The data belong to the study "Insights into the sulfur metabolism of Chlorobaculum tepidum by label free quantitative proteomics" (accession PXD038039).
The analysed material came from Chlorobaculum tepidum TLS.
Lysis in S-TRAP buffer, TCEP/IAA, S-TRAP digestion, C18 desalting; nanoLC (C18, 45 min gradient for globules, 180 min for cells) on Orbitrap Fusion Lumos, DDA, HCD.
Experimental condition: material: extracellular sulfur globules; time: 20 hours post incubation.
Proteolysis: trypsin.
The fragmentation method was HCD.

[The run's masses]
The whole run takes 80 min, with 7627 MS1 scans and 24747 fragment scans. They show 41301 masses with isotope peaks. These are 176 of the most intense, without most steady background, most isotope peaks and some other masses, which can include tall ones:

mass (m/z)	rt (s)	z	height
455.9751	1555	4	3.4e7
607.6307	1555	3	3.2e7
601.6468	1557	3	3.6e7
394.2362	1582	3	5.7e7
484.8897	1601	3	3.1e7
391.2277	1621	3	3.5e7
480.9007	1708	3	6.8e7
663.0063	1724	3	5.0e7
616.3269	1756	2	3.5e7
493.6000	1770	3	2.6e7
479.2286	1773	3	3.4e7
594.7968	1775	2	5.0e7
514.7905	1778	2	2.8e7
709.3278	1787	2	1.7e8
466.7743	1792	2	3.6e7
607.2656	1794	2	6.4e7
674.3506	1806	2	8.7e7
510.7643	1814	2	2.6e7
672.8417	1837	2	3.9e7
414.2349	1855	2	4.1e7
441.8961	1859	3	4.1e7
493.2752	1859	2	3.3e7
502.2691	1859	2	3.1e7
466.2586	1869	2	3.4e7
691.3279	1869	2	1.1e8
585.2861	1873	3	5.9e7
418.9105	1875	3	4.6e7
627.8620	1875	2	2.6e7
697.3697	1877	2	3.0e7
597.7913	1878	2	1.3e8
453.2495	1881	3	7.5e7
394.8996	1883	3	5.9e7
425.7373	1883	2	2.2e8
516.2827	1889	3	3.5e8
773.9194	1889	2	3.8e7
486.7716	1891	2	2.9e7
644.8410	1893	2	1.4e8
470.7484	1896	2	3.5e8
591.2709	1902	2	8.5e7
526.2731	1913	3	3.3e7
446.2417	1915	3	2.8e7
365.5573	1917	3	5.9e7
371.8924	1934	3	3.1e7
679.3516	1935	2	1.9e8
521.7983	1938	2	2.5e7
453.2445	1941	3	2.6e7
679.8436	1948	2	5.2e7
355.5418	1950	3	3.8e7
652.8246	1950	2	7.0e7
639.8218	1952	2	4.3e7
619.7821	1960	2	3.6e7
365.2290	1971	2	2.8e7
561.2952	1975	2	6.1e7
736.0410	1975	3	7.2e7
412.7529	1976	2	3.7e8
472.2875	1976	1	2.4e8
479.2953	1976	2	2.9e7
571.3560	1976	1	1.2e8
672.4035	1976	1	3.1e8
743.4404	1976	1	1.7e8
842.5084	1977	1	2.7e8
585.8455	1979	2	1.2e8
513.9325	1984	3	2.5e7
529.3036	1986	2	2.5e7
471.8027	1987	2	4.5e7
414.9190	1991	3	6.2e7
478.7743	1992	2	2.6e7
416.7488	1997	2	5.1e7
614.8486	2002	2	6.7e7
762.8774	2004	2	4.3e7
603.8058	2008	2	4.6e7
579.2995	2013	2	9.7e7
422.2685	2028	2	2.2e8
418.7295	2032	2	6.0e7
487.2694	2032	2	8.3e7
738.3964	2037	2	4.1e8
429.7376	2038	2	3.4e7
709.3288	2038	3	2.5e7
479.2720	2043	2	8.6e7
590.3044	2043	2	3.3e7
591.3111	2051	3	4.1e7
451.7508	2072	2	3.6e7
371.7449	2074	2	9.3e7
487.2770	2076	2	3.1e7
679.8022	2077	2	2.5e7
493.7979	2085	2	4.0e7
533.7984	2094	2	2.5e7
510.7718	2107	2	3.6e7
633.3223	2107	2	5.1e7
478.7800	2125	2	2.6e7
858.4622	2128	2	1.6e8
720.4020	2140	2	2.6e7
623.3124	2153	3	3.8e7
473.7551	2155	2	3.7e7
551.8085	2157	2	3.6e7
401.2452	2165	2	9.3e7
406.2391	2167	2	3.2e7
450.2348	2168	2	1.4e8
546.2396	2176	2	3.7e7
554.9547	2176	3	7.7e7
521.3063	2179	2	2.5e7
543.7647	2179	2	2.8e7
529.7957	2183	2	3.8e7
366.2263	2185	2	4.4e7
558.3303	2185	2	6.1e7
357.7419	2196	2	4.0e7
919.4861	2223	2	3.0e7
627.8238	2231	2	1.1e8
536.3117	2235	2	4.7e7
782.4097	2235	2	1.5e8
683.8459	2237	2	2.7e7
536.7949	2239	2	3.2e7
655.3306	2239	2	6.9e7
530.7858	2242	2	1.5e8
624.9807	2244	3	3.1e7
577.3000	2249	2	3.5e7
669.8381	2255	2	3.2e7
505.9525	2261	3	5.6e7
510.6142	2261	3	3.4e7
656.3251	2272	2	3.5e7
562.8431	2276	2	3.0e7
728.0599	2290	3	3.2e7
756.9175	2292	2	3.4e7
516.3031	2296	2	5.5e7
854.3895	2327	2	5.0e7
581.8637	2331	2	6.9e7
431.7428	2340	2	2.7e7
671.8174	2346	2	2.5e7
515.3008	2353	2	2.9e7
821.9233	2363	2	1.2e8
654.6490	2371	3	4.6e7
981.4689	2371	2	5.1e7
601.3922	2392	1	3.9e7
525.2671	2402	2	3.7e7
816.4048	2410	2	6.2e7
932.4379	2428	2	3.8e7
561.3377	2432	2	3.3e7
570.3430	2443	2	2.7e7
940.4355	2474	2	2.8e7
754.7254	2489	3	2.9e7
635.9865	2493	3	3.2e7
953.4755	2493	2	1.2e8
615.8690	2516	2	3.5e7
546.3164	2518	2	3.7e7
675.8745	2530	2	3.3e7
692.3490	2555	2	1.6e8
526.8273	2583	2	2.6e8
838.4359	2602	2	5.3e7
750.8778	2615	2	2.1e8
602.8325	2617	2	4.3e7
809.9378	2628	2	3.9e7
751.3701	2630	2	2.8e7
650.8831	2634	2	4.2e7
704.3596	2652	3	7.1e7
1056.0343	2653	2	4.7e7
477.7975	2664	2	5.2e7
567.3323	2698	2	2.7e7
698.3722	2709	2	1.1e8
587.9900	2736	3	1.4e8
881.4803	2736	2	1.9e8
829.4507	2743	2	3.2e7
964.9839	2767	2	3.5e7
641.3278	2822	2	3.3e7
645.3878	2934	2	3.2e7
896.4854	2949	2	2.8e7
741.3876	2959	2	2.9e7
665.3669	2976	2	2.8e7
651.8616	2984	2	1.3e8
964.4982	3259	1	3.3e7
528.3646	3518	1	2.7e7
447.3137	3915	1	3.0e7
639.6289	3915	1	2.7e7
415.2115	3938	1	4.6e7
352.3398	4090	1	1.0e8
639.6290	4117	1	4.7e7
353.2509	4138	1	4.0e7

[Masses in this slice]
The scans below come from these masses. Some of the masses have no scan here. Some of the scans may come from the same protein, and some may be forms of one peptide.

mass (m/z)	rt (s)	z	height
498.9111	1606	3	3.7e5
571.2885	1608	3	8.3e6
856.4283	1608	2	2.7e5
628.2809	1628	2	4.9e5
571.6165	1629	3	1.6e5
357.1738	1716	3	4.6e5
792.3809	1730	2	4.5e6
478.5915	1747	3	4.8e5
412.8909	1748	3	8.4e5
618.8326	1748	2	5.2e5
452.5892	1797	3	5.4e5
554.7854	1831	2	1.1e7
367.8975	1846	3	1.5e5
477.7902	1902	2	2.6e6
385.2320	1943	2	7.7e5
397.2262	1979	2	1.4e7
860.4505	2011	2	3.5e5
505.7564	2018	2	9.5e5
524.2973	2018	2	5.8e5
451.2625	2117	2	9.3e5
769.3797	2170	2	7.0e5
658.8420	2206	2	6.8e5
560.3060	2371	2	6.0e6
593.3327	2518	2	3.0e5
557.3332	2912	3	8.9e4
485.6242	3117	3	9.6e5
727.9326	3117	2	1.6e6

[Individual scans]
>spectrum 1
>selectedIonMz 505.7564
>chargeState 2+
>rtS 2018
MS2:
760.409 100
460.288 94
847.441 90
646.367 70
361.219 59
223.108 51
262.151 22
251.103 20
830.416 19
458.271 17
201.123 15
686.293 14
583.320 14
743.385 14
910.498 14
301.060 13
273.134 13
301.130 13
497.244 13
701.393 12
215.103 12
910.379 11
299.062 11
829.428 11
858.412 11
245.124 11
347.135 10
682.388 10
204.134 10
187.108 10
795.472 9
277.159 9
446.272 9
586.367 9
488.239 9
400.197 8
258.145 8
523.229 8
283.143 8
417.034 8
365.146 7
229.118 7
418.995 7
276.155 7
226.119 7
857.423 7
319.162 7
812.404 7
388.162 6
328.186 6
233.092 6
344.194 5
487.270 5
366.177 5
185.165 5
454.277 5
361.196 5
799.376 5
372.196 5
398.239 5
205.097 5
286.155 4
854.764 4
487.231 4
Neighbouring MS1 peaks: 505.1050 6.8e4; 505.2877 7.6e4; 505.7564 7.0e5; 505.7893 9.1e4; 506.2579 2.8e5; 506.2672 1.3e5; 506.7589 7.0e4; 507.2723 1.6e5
Matched peaks:
* 262.15 = y2+ +SR
* 361.22 = y3+ +V
* 460.29 = y4+ +V
* 646.37 = y5+ +W
* 760.41 = y6+ +N
* 847.44 = y7+ +S
* 251.10 = b2+ +YS
* 365.15 = b3+ +N
* 245.12 = y2-NH3+
* 344.19 = y3-NH3+
* 743.39 = y6-NH3+
* 372.20 = y6-NH3++
* 829.43 = y7-H2O+
* 830.42 = y7-NH3+
* 233.09 = b2-H2O+
* 347.14 = b3-H2O+
* 223.11 = a2+
* 497.24 = parent-NH3++
* 187.11 = internal-VS
* 273.13 = internal-NW-CO
* 286.16 = internal-WV
* 301.13 = internal-NW
* 388.16 = internal-SNW
* 400.20 = internal-NWV
* 487.23 = internal-SNWV
Assignment: YSNWVVSR (high, 99%)
Protein: Succinate/fumarate oxidoreductase, iron-sulfur protein, putative (CT2041, Q8KAW0)

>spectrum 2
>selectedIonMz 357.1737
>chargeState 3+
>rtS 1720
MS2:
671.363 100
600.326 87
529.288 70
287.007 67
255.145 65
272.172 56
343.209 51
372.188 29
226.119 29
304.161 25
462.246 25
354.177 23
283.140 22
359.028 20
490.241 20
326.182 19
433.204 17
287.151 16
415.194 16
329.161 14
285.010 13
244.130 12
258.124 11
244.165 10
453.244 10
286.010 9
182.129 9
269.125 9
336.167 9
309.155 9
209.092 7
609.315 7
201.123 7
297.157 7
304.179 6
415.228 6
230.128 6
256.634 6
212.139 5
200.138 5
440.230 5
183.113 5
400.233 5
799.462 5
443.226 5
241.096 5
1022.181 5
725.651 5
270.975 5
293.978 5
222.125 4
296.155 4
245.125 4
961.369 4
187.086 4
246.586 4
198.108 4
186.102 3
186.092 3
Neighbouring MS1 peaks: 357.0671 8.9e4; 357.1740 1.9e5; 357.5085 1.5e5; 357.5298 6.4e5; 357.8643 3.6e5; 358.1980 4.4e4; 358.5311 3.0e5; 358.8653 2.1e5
Matched peaks:
* 304.16 = y2+ +ER
* 433.20 = y3+ +E
* 304.18 = b2+ +FR
* 490.24 = b4+ +GE
* 415.19 = y3-H2O+
* 287.15 = b2-NH3+
* 462.25 = a4+
Assignment: FRGEFEER (medium, 75%); alternatively other (very low, 25%)
Protein: Probable chaperone protein ClpB 2 (clpB2, Q8KA87), if the peptide is right
Looks chimeric with: VGDKAAWAPR/3 at m/z 357.53, with y2+ 272.17, y3+ 343.21, y4+ 529.29, y5+ 600.33, y6+ 671.36, y7+ 799.46

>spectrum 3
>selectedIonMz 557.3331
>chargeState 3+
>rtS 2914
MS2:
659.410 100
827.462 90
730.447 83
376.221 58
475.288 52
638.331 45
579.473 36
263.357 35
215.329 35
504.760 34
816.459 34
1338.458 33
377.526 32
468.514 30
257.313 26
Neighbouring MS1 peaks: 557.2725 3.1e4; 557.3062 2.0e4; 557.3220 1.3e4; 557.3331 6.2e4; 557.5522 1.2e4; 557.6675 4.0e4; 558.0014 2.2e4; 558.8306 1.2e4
Matched peaks:
* 376.22 = y4+
* 475.29 = y5+ +V
* 659.41 = y7+ +AL
* 730.45 = y8+ +A
* 827.46 = b8+
Assignment: SKQIAALDIAALVAGTK (fairly high, 90%)
Protein: Probable chaperone protein ClpB 2 (clpB2, Q8KA87)

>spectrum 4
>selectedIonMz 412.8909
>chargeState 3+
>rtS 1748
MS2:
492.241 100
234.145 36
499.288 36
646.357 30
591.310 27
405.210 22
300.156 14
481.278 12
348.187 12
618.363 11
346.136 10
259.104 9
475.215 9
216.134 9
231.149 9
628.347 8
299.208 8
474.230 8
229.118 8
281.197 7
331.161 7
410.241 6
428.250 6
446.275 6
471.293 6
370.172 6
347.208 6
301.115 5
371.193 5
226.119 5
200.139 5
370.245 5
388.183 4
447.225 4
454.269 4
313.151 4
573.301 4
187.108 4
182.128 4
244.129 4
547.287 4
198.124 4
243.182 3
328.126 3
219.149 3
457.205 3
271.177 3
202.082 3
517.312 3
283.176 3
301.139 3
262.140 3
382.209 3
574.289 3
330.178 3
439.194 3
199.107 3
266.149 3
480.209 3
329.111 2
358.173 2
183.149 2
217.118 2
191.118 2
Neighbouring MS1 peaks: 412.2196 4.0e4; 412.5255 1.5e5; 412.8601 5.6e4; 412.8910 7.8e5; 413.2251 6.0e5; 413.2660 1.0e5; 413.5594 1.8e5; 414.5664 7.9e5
Matched peaks:
* 234.15 = y2+ +SK
* 348.19 = y3+ +N
* 405.21 = y4+ +G
* 492.24 = y5+ +S
* 591.31 = y6+ +V
* 200.14 = b2+ +KA
* 299.21 = b3+ +V
* 428.25 = b4+ +E
* 499.29 = b5+ +A
* 646.36 = b6+ +F
* 216.13 = y2-H2O+
* 217.12 = y2-NH3+
* 330.18 = y3-H2O+
* 331.16 = y3-NH3+
* 388.18 = y4-NH3+
* 474.23 = y5-H2O+
* 475.22 = y5-NH3+
* 573.30 = y6-H2O+
* 574.29 = y6-NH3+
* 182.13 = b2-H2O+
* 281.20 = b3-H2O+
* 410.24 = b4-H2O+
* 481.28 = b5-H2O+
* 628.35 = b6-H2O+
* 471.29 = a5+
* 618.36 = a6+
* 187.11 = internal-VS
* 202.08 = internal-NS
* 226.12 = internal-VSG-H2O
* 229.12 = internal-VE
* 244.13 = internal-VSG
* 259.10 = internal-SGN
* 300.16 = internal-AVE
* 346.14 = internal-SGNS
* 358.17 = internal-VSGN
* 371.19 = internal-AVEA
* 447.23 = internal-VEAF
Assignment: KAVEAFVSGNSK (high, 99%)
Protein: Transcriptional regulator, putative (CT0903, Q8KDZ1)

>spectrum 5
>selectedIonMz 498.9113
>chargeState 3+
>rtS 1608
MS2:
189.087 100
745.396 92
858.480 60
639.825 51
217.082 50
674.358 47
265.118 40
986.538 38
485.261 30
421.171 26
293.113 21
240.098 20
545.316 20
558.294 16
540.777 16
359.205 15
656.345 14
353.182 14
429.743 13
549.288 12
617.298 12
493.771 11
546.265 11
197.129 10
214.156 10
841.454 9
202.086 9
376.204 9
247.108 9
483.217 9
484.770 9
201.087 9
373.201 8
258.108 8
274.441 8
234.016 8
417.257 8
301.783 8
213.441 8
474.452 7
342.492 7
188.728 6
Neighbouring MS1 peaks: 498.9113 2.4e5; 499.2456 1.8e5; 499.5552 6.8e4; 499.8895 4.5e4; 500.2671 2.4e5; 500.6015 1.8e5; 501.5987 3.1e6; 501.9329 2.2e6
Matched peaks: -
Assignment: unassigned

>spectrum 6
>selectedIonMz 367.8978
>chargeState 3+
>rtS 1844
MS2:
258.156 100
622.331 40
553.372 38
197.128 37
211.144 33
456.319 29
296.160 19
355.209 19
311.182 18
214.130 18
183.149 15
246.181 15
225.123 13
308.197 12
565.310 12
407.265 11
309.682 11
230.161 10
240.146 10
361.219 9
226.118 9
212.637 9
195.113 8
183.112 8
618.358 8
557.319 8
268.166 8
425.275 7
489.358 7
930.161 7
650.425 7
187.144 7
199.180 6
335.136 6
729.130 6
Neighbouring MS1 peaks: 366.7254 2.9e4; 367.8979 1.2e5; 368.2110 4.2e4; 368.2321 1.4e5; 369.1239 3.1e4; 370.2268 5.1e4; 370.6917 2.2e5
Matched peaks:
* 246.18 = y2+ +VK
* 456.32 = y4+ +PL
* 553.37 = y5+ +P
* 650.43 = y6+ +P
* 258.16 = b2+ +RT
* 355.21 = b3+ +P
* 240.15 = b2-H2O+
* 230.16 = a2+
* 296.16 = internal-TPP
* 308.20 = internal-PPL
* 407.27 = internal-PPLV
Assignment: RTPPPPPLVK (high, 99%)
Protein: Succinate/fumarate oxidoreductase, iron-sulfur protein, putative (CT2041, Q8KAW0)

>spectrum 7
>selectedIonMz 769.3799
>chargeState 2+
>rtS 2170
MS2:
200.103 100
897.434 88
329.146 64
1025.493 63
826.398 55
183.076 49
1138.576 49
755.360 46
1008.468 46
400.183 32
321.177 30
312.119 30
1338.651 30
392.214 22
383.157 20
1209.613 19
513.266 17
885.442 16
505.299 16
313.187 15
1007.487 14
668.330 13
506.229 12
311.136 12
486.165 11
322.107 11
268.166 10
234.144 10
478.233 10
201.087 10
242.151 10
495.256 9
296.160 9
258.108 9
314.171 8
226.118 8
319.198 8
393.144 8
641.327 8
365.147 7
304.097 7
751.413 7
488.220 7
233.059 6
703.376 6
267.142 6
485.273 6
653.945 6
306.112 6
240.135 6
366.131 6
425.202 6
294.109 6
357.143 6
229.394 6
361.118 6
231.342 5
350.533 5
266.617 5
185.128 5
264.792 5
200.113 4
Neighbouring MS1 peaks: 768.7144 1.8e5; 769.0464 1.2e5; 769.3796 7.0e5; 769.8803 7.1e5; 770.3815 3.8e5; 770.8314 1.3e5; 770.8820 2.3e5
Matched peaks:
* 234.14 = y2+ +SK
* 321.18 = y3+ +S
* 392.21 = y4+ +A
* 505.30 = y5+ +L
* 668.33 = y6+ +M(diox)
* 755.36 = y7+ +S
* 826.40 = y8+ +A
* 897.43 = y9+ +A
* 1025.49 = y10+ +Q
* 1138.58 = y11+ +L
* 1209.61 = y12+ +A
* 1338.65 = y13+ +E
* 200.10 = b2+ +AQ
* 329.15 = b3+ +E
* 400.18 = b4+ +A
* 513.27 = b5+ +L
* 641.33 = b6+ +Q
* 1007.49 = y10-H2O+
* 1008.47 = y10-NH3+
* 183.08 = b2-NH3+
* 311.14 = b3-H2O+
* 312.12 = b3-NH3+
* 383.16 = b4-NH3+
* 495.26 = b5-H2O+
* 485.27 = a5+
* 185.13 = internal-AL
* 201.09 = internal-EA
* 242.15 = internal-LQ
* 258.11 = internal-QE
* 296.16 = internal-EAL-H2O
* 304.10 = internal-ASM(diox)-H2O
* 313.19 = internal-ALQ
* 314.17 = internal-EAL
* 322.11 = internal-ASM(diox)
* 393.14 = internal-AASM(diox)
Assignment: AQEALQAASM(diox)LASSK (fairly high, 90%)
Protein: Probable chaperone protein ClpB 2 (clpB2, Q8KA87)

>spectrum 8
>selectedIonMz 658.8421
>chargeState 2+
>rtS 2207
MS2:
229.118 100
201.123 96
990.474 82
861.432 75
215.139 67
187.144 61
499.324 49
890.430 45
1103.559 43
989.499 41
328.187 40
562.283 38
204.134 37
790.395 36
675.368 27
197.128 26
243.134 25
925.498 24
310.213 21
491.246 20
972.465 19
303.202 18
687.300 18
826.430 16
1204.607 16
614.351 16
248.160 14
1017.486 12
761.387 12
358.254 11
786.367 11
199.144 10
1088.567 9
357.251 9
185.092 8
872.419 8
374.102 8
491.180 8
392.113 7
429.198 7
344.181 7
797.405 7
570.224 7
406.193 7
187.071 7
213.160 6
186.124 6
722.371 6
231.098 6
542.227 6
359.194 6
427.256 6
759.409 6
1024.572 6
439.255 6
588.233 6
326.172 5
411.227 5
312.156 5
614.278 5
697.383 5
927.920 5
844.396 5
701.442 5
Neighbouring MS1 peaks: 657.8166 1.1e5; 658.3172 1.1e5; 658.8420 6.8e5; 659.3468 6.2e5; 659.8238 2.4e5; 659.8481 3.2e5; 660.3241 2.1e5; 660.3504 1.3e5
Matched peaks:
* 204.13 = y2+ +GK
* 303.20 = y3+ +V
* 499.32 = y5+ +PV
* 614.35 = y6+ +D
* 761.39 = y7+ +M(ox)
* 890.43 = y8+ +E
* 989.50 = y9+ +V
* 1088.57 = y10+ +V
* 229.12 = b2+ +DL
* 328.19 = b3+ +V
* 427.26 = b4+ +V
* 186.12 = y2-H2O+
* 697.38 = y7-CH4SO+
* 826.43 = y8-CH4SO+
* 872.42 = y8-H2O+
* 925.50 = y9-CH4SO+
* 972.47 = y9-NH3+
* 1024.57 = y10-CH4SO+
* 201.12 = a2+
* 312.16 = internal-DPV
* 374.10 = internal-EM(ox)D-H2O
* 392.11 = internal-EM(ox)D
* 411.23 = internal-DPVV
* 491.18 = internal-VEM(ox)D
Assignment: DLVVEM(ox)DPVVGK (high, 99%)
Protein: Succinate/fumarate oxidoreductase, iron-sulfur protein, putative (CT2041, Q8KAW0)
Looks chimeric with: LTIEADIANETK/2 at m/z 659.35, with b2+ 215.14, y2+ 248.16, y4+ 491.25, y5+ 562.28, y6+ 675.37, y7+ 790.40, y8+ 861.43, y9+ 990.47, y10+ 1103.56, y11+ 1204.61

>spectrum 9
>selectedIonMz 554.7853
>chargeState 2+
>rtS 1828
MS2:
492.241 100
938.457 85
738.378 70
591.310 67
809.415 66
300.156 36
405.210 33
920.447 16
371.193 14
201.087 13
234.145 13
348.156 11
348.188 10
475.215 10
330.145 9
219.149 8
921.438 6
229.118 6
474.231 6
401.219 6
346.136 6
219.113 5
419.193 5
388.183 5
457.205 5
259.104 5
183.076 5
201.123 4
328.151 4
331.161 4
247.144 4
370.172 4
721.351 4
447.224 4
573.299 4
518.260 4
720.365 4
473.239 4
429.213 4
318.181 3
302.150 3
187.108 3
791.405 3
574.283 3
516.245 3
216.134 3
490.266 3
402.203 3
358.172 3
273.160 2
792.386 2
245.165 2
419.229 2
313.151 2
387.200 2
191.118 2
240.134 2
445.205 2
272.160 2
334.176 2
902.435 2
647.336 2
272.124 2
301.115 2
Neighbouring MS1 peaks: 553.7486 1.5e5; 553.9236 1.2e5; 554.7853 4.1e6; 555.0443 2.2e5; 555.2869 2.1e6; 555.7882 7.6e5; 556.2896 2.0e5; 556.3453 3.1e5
Relative to scan 4, the neutral mass is about 128.09 Da lighter. Recurring here: scan 4's y2+, y3+, y4+, y5+ and y6+. Shifted by that mass: that scan's b4+ to 300.16 (b3+ here), b5+ to 371.19 (b4+ here), b6+ to 518.26 (b5+ here).
Matched peaks:
* 234.15 = y2+ +SK
* 348.19 = y3+ +N
* 405.21 = y4+ +G
* 492.24 = y5+ +S
* 591.31 = y6+ +V
* 738.38 = y7+ +F
* 809.42 = y8+ +A
* 938.46 = y9+ +E
* 300.16 = b3+ +AVE
* 371.19 = b4+ +A
* 518.26 = b5+ +F
* 216.13 = y2-H2O+
* 331.16 = y3-NH3+
* 387.20 = y4-H2O+
* 388.18 = y4-NH3+
* 474.23 = y5-H2O+
* 475.22 = y5-NH3+
* 573.30 = y6-H2O+
* 574.28 = y6-NH3+
* 720.37 = y7-H2O+
* 721.35 = y7-NH3+
* 791.41 = y8-H2O+
* 792.39 = y8-NH3+
* 920.45 = y9-H2O+
* 921.44 = y9-NH3+
* 272.16 = a3+
* 490.27 = a5+
* 183.08 = internal-EA-H2O
* 187.11 = internal-VS
* 191.12 = internal-AF-CO
* 201.09 = internal-EA
* 201.12 = internal-VE-CO
* 219.11 = internal-AF
* 219.15 = internal-FV-CO
* 229.12 = internal-VE
* 247.14 = internal-FV
* 259.10 = internal-SGN
* 318.18 = internal-AFV
* 330.15 = internal-EAF-H2O
* 334.18 = internal-FVS
* 346.14 = internal-SGNS
* 348.16 = internal-EAF
* 358.17 = internal-VSGN
* 447.22 = internal-VEAF
Assignment: AVEAFVSGNSK (high, 99%)
Protein: Transcriptional regulator, putative (CT0903, Q8KDZ1)

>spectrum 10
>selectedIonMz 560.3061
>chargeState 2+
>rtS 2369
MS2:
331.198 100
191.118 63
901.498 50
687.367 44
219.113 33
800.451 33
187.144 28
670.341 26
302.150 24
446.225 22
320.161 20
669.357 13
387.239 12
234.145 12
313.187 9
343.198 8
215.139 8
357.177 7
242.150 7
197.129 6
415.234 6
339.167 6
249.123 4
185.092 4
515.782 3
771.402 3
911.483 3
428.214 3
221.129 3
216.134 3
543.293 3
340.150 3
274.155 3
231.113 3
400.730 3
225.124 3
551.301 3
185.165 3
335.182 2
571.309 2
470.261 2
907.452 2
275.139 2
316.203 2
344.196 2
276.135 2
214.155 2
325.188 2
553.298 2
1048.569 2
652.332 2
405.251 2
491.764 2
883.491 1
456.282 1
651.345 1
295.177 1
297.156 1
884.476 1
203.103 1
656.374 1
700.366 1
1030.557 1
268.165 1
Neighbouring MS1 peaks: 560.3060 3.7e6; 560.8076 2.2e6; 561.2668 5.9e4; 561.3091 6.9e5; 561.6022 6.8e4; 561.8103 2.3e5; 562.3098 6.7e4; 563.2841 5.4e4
Matched peaks:
* 234.15 = y2+ +SK
* 331.20 = y3+ +P
* 446.23 = y4+ +D
* 687.37 = y6+ +QI
* 800.45 = y7+ +I
* 400.73 = y7++
* 901.50 = y8+ +T
* 1048.57 = y9+ +F
* 219.11 = b2+ +AF
* 320.16 = b3+ +T
* 216.13 = y2-H2O+
* 313.19 = y3-H2O+
* 428.21 = y4-H2O+
* 669.36 = y6-H2O+
* 670.34 = y6-NH3+
* 335.18 = y6-H2O++
* 883.49 = y8-H2O+
* 884.48 = y8-NH3+
* 1030.56 = y9-H2O+
* 515.78 = y9-H2O++
* 302.15 = b3-H2O+
* 415.23 = b4-H2O+
* 543.29 = b5-H2O+
* 656.37 = b6-H2O+
* 771.40 = b7-H2O+
* 191.12 = a2+
* 551.30 = parent-H2O++
* 185.09 = internal-PS
* 187.14 = internal-TI-CO
* 197.13 = internal-TI-H2O
* 214.16 = internal-IQ-CO
* 215.14 = internal-TI
* 221.13 = internal-FT-CO
* 231.11 = internal-FT-H2O
* 242.15 = internal-IQ
* 249.12 = internal-FT
* 325.19 = internal-TIQ-H2O
* 343.20 = internal-TIQ
* 357.18 = internal-QID
* 456.28 = internal-TIQI
* 470.26 = internal-IQID
Assignment: AFTIQIDPSK (high, 99%)
Protein: Transcriptional regulator, putative (CT0903, Q8KDZ1)

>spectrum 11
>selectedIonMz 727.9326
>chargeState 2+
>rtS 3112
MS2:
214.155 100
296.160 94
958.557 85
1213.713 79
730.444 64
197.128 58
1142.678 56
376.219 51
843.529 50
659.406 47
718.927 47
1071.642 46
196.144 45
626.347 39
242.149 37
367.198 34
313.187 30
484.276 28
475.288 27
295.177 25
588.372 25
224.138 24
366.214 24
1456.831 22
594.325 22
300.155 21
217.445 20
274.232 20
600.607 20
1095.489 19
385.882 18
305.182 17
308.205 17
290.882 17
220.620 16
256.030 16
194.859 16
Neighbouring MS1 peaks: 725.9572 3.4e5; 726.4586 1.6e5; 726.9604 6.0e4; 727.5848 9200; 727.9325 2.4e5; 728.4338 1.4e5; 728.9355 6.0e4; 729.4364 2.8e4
Against scan 3, the neutral mass is about 215.13 Da lighter. Shared peaks include that scan's y4+, y5+, y7+ and y8+.
Matched peaks:
* 305.18 = y3+ +GTK
* 376.22 = y4+ +A
* 475.29 = y5+ +V
* 588.37 = y6+ +L
* 659.41 = y7+ +A
* 730.44 = y8+ +A
* 843.53 = y9+ +I
* 958.56 = y10+ +D
* 1071.64 = y11+ +L
* 1142.68 = y12+ +A
* 1213.71 = y13+ +A
* 242.15 = b2+ +QI
* 313.19 = b3+ +A
* 224.14 = b2-H2O+
* 295.18 = b3-H2O+
* 296.16 = b3-NH3+
* 366.21 = b4-H2O+
* 367.20 = b4-NH3+
* 594.33 = b6-H2O+
* 214.16 = a2+
* 718.93 = parent-H2O++
* 300.16 = internal-ALD
Assignment: QIAALDIAALVAGTK (high, 99%)
Protein: Probable chaperone protein ClpB 2 (clpB2, Q8KA87)

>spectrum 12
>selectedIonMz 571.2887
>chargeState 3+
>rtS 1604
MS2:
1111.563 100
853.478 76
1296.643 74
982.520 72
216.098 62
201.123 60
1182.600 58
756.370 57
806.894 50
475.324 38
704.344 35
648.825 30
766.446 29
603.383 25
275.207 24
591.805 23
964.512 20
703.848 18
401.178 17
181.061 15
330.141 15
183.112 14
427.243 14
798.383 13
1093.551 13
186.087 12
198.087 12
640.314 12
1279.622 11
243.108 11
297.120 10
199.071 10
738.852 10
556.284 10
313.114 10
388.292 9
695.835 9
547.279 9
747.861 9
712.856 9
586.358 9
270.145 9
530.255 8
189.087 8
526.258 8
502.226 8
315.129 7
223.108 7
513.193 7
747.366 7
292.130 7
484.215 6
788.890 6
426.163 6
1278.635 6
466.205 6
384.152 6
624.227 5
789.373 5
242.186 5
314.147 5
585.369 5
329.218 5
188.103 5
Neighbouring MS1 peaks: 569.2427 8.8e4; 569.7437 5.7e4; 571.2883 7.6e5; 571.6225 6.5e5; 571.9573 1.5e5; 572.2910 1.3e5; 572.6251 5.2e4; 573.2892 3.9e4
Matched peaks:
* 275.21 = y2+ +KK
* 388.29 = y3+ +L
* 475.32 = y4+ +S
* 603.38 = y5+ +Q
* 766.45 = y6+ +Y
* 853.48 = y7+ +S
* 427.24 = y7++
* 982.52 = y8+ +E
* 1111.56 = y9+ +E
* 556.28 = y9++
* 1182.60 = y10+ +A
* 591.81 = y10++
* 1296.64 = y11+ +N
* 648.83 = y11++
* 712.86 = y12++ +Q
* 756.37 = y13++ +S
* 806.89 = y14++ +T
* 201.12 = b2+ +VT
* 530.26 = b5+ +SQN
* 585.37 = y5-H2O+
* 586.36 = y5-NH3+
* 964.51 = y8-H2O+
* 1093.55 = y9-H2O+
* 547.28 = y9-H2O++
* 1278.64 = y11-H2O+
* 1279.62 = y11-NH3+
* 640.31 = y11-NH3++
* 703.85 = y12-H2O++
* 704.34 = y12-NH3++
* 747.37 = y13-H2O++
* 747.86 = y13-NH3++
* 798.38 = y14-NH3++
* 183.11 = b2-H2O+
* 270.15 = b3-H2O+
* 186.09 = internal-NA
* 188.10 = internal-SQ-CO
* 189.09 = internal-TS
* 198.09 = internal-SQ-H2O
* 216.10 = internal-SQ
* 242.19 = internal-LK
* 243.11 = internal-QN
* 292.13 = internal-YQ
* 297.12 = internal-NAE-H2O
* 314.15 = internal-QNA
* 315.13 = internal-NAE
* 329.22 = internal-SLK
* 330.14 = internal-SQN
* 401.18 = internal-SQNA
Assignment: VTSQNAEESYQSLKK (high, 99%)
Protein: Probable chaperone protein ClpB 2 (clpB2, Q8KA87)

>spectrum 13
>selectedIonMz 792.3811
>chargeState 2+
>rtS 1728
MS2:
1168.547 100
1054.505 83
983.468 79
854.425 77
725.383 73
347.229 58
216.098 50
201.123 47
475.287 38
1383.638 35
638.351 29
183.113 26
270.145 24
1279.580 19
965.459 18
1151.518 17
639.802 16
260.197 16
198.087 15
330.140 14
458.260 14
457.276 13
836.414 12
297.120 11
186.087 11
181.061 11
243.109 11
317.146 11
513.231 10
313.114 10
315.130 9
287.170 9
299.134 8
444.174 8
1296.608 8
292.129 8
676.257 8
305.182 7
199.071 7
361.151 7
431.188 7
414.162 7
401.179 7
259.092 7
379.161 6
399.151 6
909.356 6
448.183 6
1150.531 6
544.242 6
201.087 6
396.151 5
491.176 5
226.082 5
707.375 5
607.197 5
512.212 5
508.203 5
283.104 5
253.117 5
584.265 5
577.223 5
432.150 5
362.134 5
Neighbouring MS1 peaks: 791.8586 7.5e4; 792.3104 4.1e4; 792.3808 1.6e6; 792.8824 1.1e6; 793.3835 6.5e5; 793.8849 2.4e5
Compared with scan 12, this peptide measures about 128.10 Da lighter. Recurring here: that scan's b2+. Shifted by that mass: that scan's y3+ to 260.20 (y2+ here), y4+ to 347.23 (y3+ here), y5+ to 475.29 (y4+ here), y6+ to 638.35 (y5+ here), y7+ to 725.38 (y6+ here).
Matched peaks:
* 260.20 = y2+ +LK
* 347.23 = y3+ +S
* 475.29 = y4+ +Q
* 638.35 = y5+ +Y
* 725.38 = y6+ +S
* 854.43 = y7+ +E
* 983.47 = y8+ +E
* 1054.51 = y9+ +A
* 1168.55 = y10+ +N
* 1296.61 = y11+ +Q
* 1383.64 = y12+ +S
* 201.12 = b2+ +VT
* 457.28 = y4-H2O+
* 458.26 = y4-NH3+
* 707.38 = y6-H2O+
* 836.41 = y7-H2O+
* 965.46 = y8-H2O+
* 1150.53 = y10-H2O+
* 1151.52 = y10-NH3+
* 1279.58 = y11-NH3+
* 639.80 = y11-H2O++
* 183.11 = b2-H2O+
* 270.15 = b3-H2O+
* 513.23 = b5-NH3+
* 584.27 = b6-NH3+
* 186.09 = internal-NA
* 198.09 = internal-SQ-H2O
* 201.09 = internal-AE
* 216.10 = internal-SQ
* 243.11 = internal-QN
* 259.09 = internal-EE
* 292.13 = internal-YQ
* 297.12 = internal-NAE-H2O
* 299.13 = internal-TSQ-H2O
* 315.13 = internal-NAE
* 317.15 = internal-TSQ
* 330.14 = internal-SQN
* 361.15 = internal-SYQ-H2O
* 379.16 = internal-SYQ
* 401.18 = internal-SQNA
* 431.19 = internal-TSQN
* 444.17 = internal-NAEE
* 508.20 = internal-ESYQ
Assignment: VTSQNAEESYQSLK (high, 99%)
Protein: Probable chaperone protein ClpB 2 (clpB2, Q8KA87)

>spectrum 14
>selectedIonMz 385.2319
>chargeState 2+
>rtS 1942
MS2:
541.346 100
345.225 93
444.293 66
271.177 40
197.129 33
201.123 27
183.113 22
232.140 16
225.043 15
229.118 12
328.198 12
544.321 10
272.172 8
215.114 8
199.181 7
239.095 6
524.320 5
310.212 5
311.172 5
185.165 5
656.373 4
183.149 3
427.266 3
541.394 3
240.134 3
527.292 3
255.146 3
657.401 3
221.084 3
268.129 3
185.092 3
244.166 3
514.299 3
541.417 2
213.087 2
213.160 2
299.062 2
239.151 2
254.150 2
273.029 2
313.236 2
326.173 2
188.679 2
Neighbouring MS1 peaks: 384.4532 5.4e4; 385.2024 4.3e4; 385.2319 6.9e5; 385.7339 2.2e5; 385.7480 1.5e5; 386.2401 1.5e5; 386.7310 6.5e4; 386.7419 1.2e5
Matched peaks:
* 232.14 = y2+ +GR
* 345.23 = y3+ +I
* 444.29 = y4+ +V
* 541.35 = y5+ +P
* 271.18 = y5++
* 656.37 = y6+ +D
* 229.12 = b2+ +LD
* 326.17 = b3+ +P
* 215.11 = y2-NH3+
* 328.20 = y3-NH3+
* 427.27 = y4-NH3+
* 524.32 = y5-NH3+
* 201.12 = a2+
* 185.09 = internal-DP-CO
* 185.17 = internal-VI-CO
* 197.13 = internal-PV
* 213.09 = internal-DP
* 213.16 = internal-VI
* 310.21 = internal-PVI
Assignment: LDPVIGR (high, 99%)
Protein: Probable chaperone protein ClpB 2 (clpB2, Q8KA87)

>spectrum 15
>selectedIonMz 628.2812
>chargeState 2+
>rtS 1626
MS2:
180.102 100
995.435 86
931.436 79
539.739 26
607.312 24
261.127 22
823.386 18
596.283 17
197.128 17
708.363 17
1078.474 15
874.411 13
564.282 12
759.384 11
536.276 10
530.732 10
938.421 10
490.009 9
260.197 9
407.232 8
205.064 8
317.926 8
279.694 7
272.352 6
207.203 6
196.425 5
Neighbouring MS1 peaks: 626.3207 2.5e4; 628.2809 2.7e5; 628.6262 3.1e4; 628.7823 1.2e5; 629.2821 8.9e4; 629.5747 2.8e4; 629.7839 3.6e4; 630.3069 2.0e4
Matched peaks:
* 260.20 = y2+ +IK
* 407.23 = y3+ +M(ox)
* 536.28 = y4+ +E
* 607.31 = y5+ +A
* 708.36 = y6+ +T
* 823.39 = y7+ +D
* 938.42 = y8+ +D
* 995.44 = y9+ +G
* 261.13 = b2+ +LM(ox)
* 759.38 = y7-CH4SO+
* 874.41 = y8-CH4SO+
* 931.44 = y9-CH4SO+
* 1078.47 = y10-CH4SO+
* 197.13 = b2-CH4SO+
* 596.28 = parent-CH4SO++
Assignment: LM(ox)GDDTAEM(ox)IK (high, 99%)
Protein: Transcriptional regulator, putative (CT0903, Q8KDZ1)

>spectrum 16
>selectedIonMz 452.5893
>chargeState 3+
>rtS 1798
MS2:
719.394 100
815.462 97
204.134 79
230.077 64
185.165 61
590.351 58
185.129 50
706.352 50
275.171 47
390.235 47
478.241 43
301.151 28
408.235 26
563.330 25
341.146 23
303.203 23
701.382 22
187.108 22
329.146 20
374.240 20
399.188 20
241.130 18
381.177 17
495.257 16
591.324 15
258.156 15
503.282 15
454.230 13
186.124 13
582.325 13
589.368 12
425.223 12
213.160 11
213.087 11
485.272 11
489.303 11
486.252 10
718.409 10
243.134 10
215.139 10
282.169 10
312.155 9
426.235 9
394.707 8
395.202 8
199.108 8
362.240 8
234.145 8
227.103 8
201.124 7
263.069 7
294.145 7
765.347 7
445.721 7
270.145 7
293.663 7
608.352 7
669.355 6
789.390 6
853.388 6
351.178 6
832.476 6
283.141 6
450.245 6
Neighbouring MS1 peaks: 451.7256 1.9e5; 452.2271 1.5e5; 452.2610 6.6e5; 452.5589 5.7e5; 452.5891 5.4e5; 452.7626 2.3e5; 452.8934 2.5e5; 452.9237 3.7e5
Matched peaks:
* 234.15 = y2+ +SK
* 362.24 = y3+ +K
* 589.37 = y5+ +NL
* 718.41 = y6+ +E
* 815.46 = y7+ +P
* 408.24 = y7++
* 213.16 = b2+ +IV
* 701.38 = y6-NH3+
* 185.17 = a2+
Assignment: IVGGDVPENLKSK (high, 99%)
Protein: Probable chaperone protein ClpB 2 (clpB2, Q8KA87)
Looks chimeric with: TRYGLDM(ox)EVAGK/3 at m/z 452.56, with y2+ 204.13, b2+ 258.16, y3+ 275.17, y4+ 374.24, b4+ 478.24, y5+ 503.28, b5+ 591.32, b6+ 706.35, y7+ 765.35, b7+ 853.39

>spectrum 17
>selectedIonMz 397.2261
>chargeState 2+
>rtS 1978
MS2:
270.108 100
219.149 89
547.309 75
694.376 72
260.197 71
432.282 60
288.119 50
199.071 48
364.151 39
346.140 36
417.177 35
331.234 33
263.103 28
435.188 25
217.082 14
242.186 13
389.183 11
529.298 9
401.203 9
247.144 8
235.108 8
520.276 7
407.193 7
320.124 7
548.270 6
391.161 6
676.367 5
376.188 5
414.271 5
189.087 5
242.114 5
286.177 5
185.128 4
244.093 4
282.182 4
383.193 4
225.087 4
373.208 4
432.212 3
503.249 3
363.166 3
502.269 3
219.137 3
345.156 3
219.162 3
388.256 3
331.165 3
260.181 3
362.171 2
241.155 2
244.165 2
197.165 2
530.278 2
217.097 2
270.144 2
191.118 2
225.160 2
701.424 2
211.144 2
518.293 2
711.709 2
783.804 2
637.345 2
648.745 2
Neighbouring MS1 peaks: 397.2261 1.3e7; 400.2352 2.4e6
Matched peaks:
* 260.20 = y2+ +LK
* 331.23 = y3+ +A
* 432.28 = y4+ +T
* 547.31 = y5+ +D
* 694.38 = y6+ +F
* 247.14 = b2+ +VF
* 362.17 = b3+ +D
* 242.19 = y2-H2O+
* 414.27 = y4-H2O+
* 529.30 = y5-H2O+
* 530.28 = y5-NH3+
* 676.37 = y6-H2O+
* 219.15 = a2+
* 185.13 = internal-AL
* 189.09 = internal-DT-CO
* 199.07 = internal-DT-H2O
* 217.08 = internal-DT
* 235.11 = internal-FD-CO
* 263.10 = internal-FD
* 270.11 = internal-DTA-H2O
* 286.18 = internal-TAL
* 288.12 = internal-DTA
* 346.14 = internal-FDT-H2O
* 364.15 = internal-FDT
* 401.20 = internal-DTAL
* 435.19 = internal-FDTA
Assignment: VFDTALK (high, 99%)
Protein: Probable chaperone protein ClpB 2 (clpB2, Q8KA87)

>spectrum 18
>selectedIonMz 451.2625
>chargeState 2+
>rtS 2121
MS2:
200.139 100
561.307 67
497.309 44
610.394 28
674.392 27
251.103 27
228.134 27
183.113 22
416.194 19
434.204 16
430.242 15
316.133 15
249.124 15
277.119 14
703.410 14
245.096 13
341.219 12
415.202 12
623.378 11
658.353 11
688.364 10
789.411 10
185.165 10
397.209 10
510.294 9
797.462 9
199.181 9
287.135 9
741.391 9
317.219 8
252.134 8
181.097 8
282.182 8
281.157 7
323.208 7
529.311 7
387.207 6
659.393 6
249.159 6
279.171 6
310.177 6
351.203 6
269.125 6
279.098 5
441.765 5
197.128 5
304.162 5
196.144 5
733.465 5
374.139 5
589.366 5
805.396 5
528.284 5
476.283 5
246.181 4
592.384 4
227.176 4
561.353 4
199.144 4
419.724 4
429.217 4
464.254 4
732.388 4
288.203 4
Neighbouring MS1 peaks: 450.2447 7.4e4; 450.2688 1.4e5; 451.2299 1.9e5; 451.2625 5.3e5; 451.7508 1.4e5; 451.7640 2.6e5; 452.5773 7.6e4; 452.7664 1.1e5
Matched peaks:
* 246.18 = y2+ +VK
* 317.22 = y3+ +A
* 464.25 = y4+ +M(ox)
* 561.31 = y5+ +P
* 281.16 = y5++
* 674.39 = y6+ +L
* 228.13 = b2+ +NL
* 341.22 = b3+ +L
* 497.31 = y5-CH4SO+
* 249.16 = y5-CH4SO++
* 610.39 = y6-CH4SO+
* 323.21 = b3-H2O+
* 200.14 = a2+
* 316.13 = internal-PM(ox)A
* 415.20 = internal-PM(ox)AV
* 429.22 = internal-LPM(ox)A
Assignment: NLLPM(ox)AVK (high, 99%)
Protein: Succinate/fumarate oxidoreductase, iron-sulfur protein, putative (CT2041, Q8KAW0)

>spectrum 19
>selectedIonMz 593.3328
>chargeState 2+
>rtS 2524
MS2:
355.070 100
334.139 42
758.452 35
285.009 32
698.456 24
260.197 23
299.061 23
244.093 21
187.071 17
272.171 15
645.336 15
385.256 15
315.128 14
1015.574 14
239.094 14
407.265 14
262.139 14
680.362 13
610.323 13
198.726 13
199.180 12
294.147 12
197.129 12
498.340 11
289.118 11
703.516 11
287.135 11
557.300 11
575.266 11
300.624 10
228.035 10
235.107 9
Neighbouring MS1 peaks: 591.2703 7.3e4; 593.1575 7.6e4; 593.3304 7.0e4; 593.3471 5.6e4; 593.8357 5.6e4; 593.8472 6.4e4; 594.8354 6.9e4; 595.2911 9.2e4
Matched peaks:
* 260.20 = y2+ +LK
* 187.07 = b2+ +DA
* 244.09 = b3+ +G
Assignment: DAGIDRNAILK (fairly high, 90%)
Protein: Probable chaperone protein ClpB 2 (clpB2, Q8KA87)

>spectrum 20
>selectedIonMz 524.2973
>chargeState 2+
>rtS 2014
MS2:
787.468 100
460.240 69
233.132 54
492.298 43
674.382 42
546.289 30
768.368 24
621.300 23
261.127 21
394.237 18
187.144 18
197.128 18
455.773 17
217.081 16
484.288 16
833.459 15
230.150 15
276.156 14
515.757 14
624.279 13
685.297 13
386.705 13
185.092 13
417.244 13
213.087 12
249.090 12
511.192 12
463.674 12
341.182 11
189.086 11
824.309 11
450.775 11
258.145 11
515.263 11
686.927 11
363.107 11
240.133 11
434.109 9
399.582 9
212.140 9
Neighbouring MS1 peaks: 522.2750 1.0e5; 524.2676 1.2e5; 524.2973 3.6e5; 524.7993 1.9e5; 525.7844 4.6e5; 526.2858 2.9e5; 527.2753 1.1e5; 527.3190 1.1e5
Matched peaks:
* 417.24 = y3+ +LER
* 546.29 = y4+ +E
* 674.38 = y5+ +K
* 787.47 = y6+ +L
* 394.24 = y6++
* 450.78 = y7++ +I
* 261.13 = b2+ +M(ox)I
* 197.13 = b2-CH4SO+
* 233.13 = a2+
* 492.30 = parent-CH4SO++
Assignment: M(ox)ILKELER (high, 99%)
Protein: Transcriptional regulator, putative (CT0903, Q8KDZ1)

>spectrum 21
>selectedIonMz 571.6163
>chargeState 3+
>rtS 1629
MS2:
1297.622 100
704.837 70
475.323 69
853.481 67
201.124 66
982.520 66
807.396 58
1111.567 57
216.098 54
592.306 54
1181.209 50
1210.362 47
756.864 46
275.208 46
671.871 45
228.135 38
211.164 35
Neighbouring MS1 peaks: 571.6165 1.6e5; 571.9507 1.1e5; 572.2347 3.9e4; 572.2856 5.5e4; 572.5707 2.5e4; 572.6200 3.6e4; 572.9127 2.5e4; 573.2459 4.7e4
Relative to scan 12, the neutral mass is about 0.98 Da heavier. Shared peaks include that scan's b2+, y2+, y4+, y7+, y8+ and y9+. Moved by the same mass, divided by the ion's charge: scan 12's y11+ to 1297.62, y13++ to 756.86, y14++ to 807.40.
Matched peaks:
* 275.21 = y2+ +KK
* 475.32 = y4+ +SL
* 853.48 = y7+ +SYQ
* 982.52 = y8+ +E
* 1111.57 = y9+ +E
* 1297.62 = y11+ +N(deam)A
* 756.86 = y13++ +SQ
* 807.40 = y14++ +T
* 201.12 = b2+ +VT
* 704.84 = y12-NH3++
* 216.10 = internal-SQ
Assignment: VTSQN(deam)AEESYQSLKK (fairly high, 90%)
Protein: Probable chaperone protein ClpB 2 (clpB2, Q8KA87)

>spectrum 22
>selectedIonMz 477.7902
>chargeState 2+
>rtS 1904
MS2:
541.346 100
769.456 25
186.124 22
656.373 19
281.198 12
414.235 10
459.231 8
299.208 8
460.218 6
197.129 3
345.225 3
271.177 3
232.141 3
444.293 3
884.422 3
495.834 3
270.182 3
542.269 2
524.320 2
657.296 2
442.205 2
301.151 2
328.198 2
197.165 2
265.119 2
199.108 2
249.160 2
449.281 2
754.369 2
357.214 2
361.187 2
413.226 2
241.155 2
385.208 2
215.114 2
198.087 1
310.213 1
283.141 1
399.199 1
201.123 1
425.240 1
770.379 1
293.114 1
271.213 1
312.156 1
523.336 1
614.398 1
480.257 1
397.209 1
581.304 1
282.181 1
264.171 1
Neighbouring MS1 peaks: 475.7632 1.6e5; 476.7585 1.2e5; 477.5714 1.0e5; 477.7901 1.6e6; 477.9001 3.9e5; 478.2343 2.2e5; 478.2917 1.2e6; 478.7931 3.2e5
Compared with scan 14, the neutral mass is about 185.12 Da heavier. Shared peaks include scan 14's y2+, y3+, y4+, y5+, y5++ and y6+. Moved by the same mass: scan 14's b2+ to 414.24 (b4+ here).
Matched peaks:
* 232.14 = y2+ +GR
* 345.23 = y3+ +I
* 444.29 = y4+ +V
* 541.35 = y5+ +P
* 271.18 = y5++
* 656.37 = y6+ +D
* 769.46 = y7+ +L
* 449.28 = y8++ +K
* 186.12 = b2+ +GK
* 299.21 = b3+ +L
* 414.24 = b4+ +D
* 215.11 = y2-NH3+
* 328.20 = y3-NH3+
* 524.32 = y5-NH3+
* 281.20 = b3-H2O+
* 282.18 = b3-NH3+
* 397.21 = b4-NH3+
* 199.11 = b4-NH3++
* 271.21 = a3+
* 197.13 = internal-PV
* 270.18 = internal-VIG
* 310.21 = internal-PVI
* 312.16 = internal-DPV
* 357.21 = internal-KLD
* 425.24 = internal-LDPV
Assignment: GKLDPVIGR (high, 99%)
Protein: Probable chaperone protein ClpB 2 (clpB2, Q8KA87)
Looks chimeric with: AALYENLDEHTR/3 at m/z 477.90, with y3+ 413.23, y4+ 542.27, y5+ 657.30, y6+ 770.38, y7+ 884.42

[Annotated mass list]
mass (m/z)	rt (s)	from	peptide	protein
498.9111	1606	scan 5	unlabelled	-
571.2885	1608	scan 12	VTSQNAEESYQSLKK	clpB2
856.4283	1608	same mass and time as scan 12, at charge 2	VTSQNAEESYQSLKK	clpB2
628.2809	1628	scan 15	LM(ox)GDDTAEM(ox)IK	Transcriptional regulator, putative (Q8KDZ1)
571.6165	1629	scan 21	VTSQN(deam)AEESYQSLKK	clpB2
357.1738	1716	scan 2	FRGEFEER (uncertain)	clpB2, if the peptide is right
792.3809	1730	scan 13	VTSQNAEESYQSLK	clpB2
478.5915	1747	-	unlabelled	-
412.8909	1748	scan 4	KAVEAFVSGNSK	Transcriptional regulator, putative (Q8KDZ1)
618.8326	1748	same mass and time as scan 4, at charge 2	KAVEAFVSGNSK	Transcriptional regulator, putative (Q8KDZ1)
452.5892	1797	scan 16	IVGGDVPENLKSK	clpB2
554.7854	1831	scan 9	AVEAFVSGNSK	Transcriptional regulator, putative (Q8KDZ1)
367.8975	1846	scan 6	RTPPPPPLVK	Succinate/fumarate oxidoreductase, iron-sulfur protein, putative (Q8KAW0)
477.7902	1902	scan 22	GKLDPVIGR	clpB2
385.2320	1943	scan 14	LDPVIGR	clpB2
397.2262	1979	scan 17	VFDTALK	clpB2
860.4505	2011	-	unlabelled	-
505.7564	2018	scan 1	YSNWVVSR	Succinate/fumarate oxidoreductase, iron-sulfur protein, putative (Q8KAW0)
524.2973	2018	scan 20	M(ox)ILKELER	Transcriptional regulator, putative (Q8KDZ1)
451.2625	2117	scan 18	NLLPM(ox)AVK	Succinate/fumarate oxidoreductase, iron-sulfur protein, putative (Q8KAW0)
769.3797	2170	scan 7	AQEALQAASM(diox)LASSK	clpB2
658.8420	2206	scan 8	DLVVEM(ox)DPVVGK	Succinate/fumarate oxidoreductase, iron-sulfur protein, putative (Q8KAW0)
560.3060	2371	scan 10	AFTIQIDPSK	Transcriptional regulator, putative (Q8KDZ1)
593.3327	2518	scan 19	DAGIDRNAILK	clpB2
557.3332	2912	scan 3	SKQIAALDIAALVAGTK	clpB2
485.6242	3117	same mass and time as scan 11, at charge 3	QIAALDIAALVAGTK	clpB2
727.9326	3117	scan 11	QIAALDIAALVAGTK	clpB2

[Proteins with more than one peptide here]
- Scans 1, 6, 8 and 18: 4 peptides of Succinate/fumarate oxidoreductase, iron-sulfur protein, putative (CT2041, Q8KAW0). These scans cover residues 116-127, 131-138, 294-301 and 307-316 of its 345 residues.
- Scans 3, 7, 11, 12, 13, 14, 16, 17, 19, 21 and 22: 10 peptides of Probable chaperone protein ClpB 2 (clpB2, Q8KA87). These scans cover residues 12-26, 93-99, 131-141, 152-166, 178-186 and 226-253 of its 442 residues. Scan 2 may belong here too.
- Scans 4, 9, 10, 15 and 20: 5 peptides of Transcriptional regulator, putative (CT0903, Q8KDZ1). These scans cover residues 20-29, 121-128 and 160-182 of its 242 residues.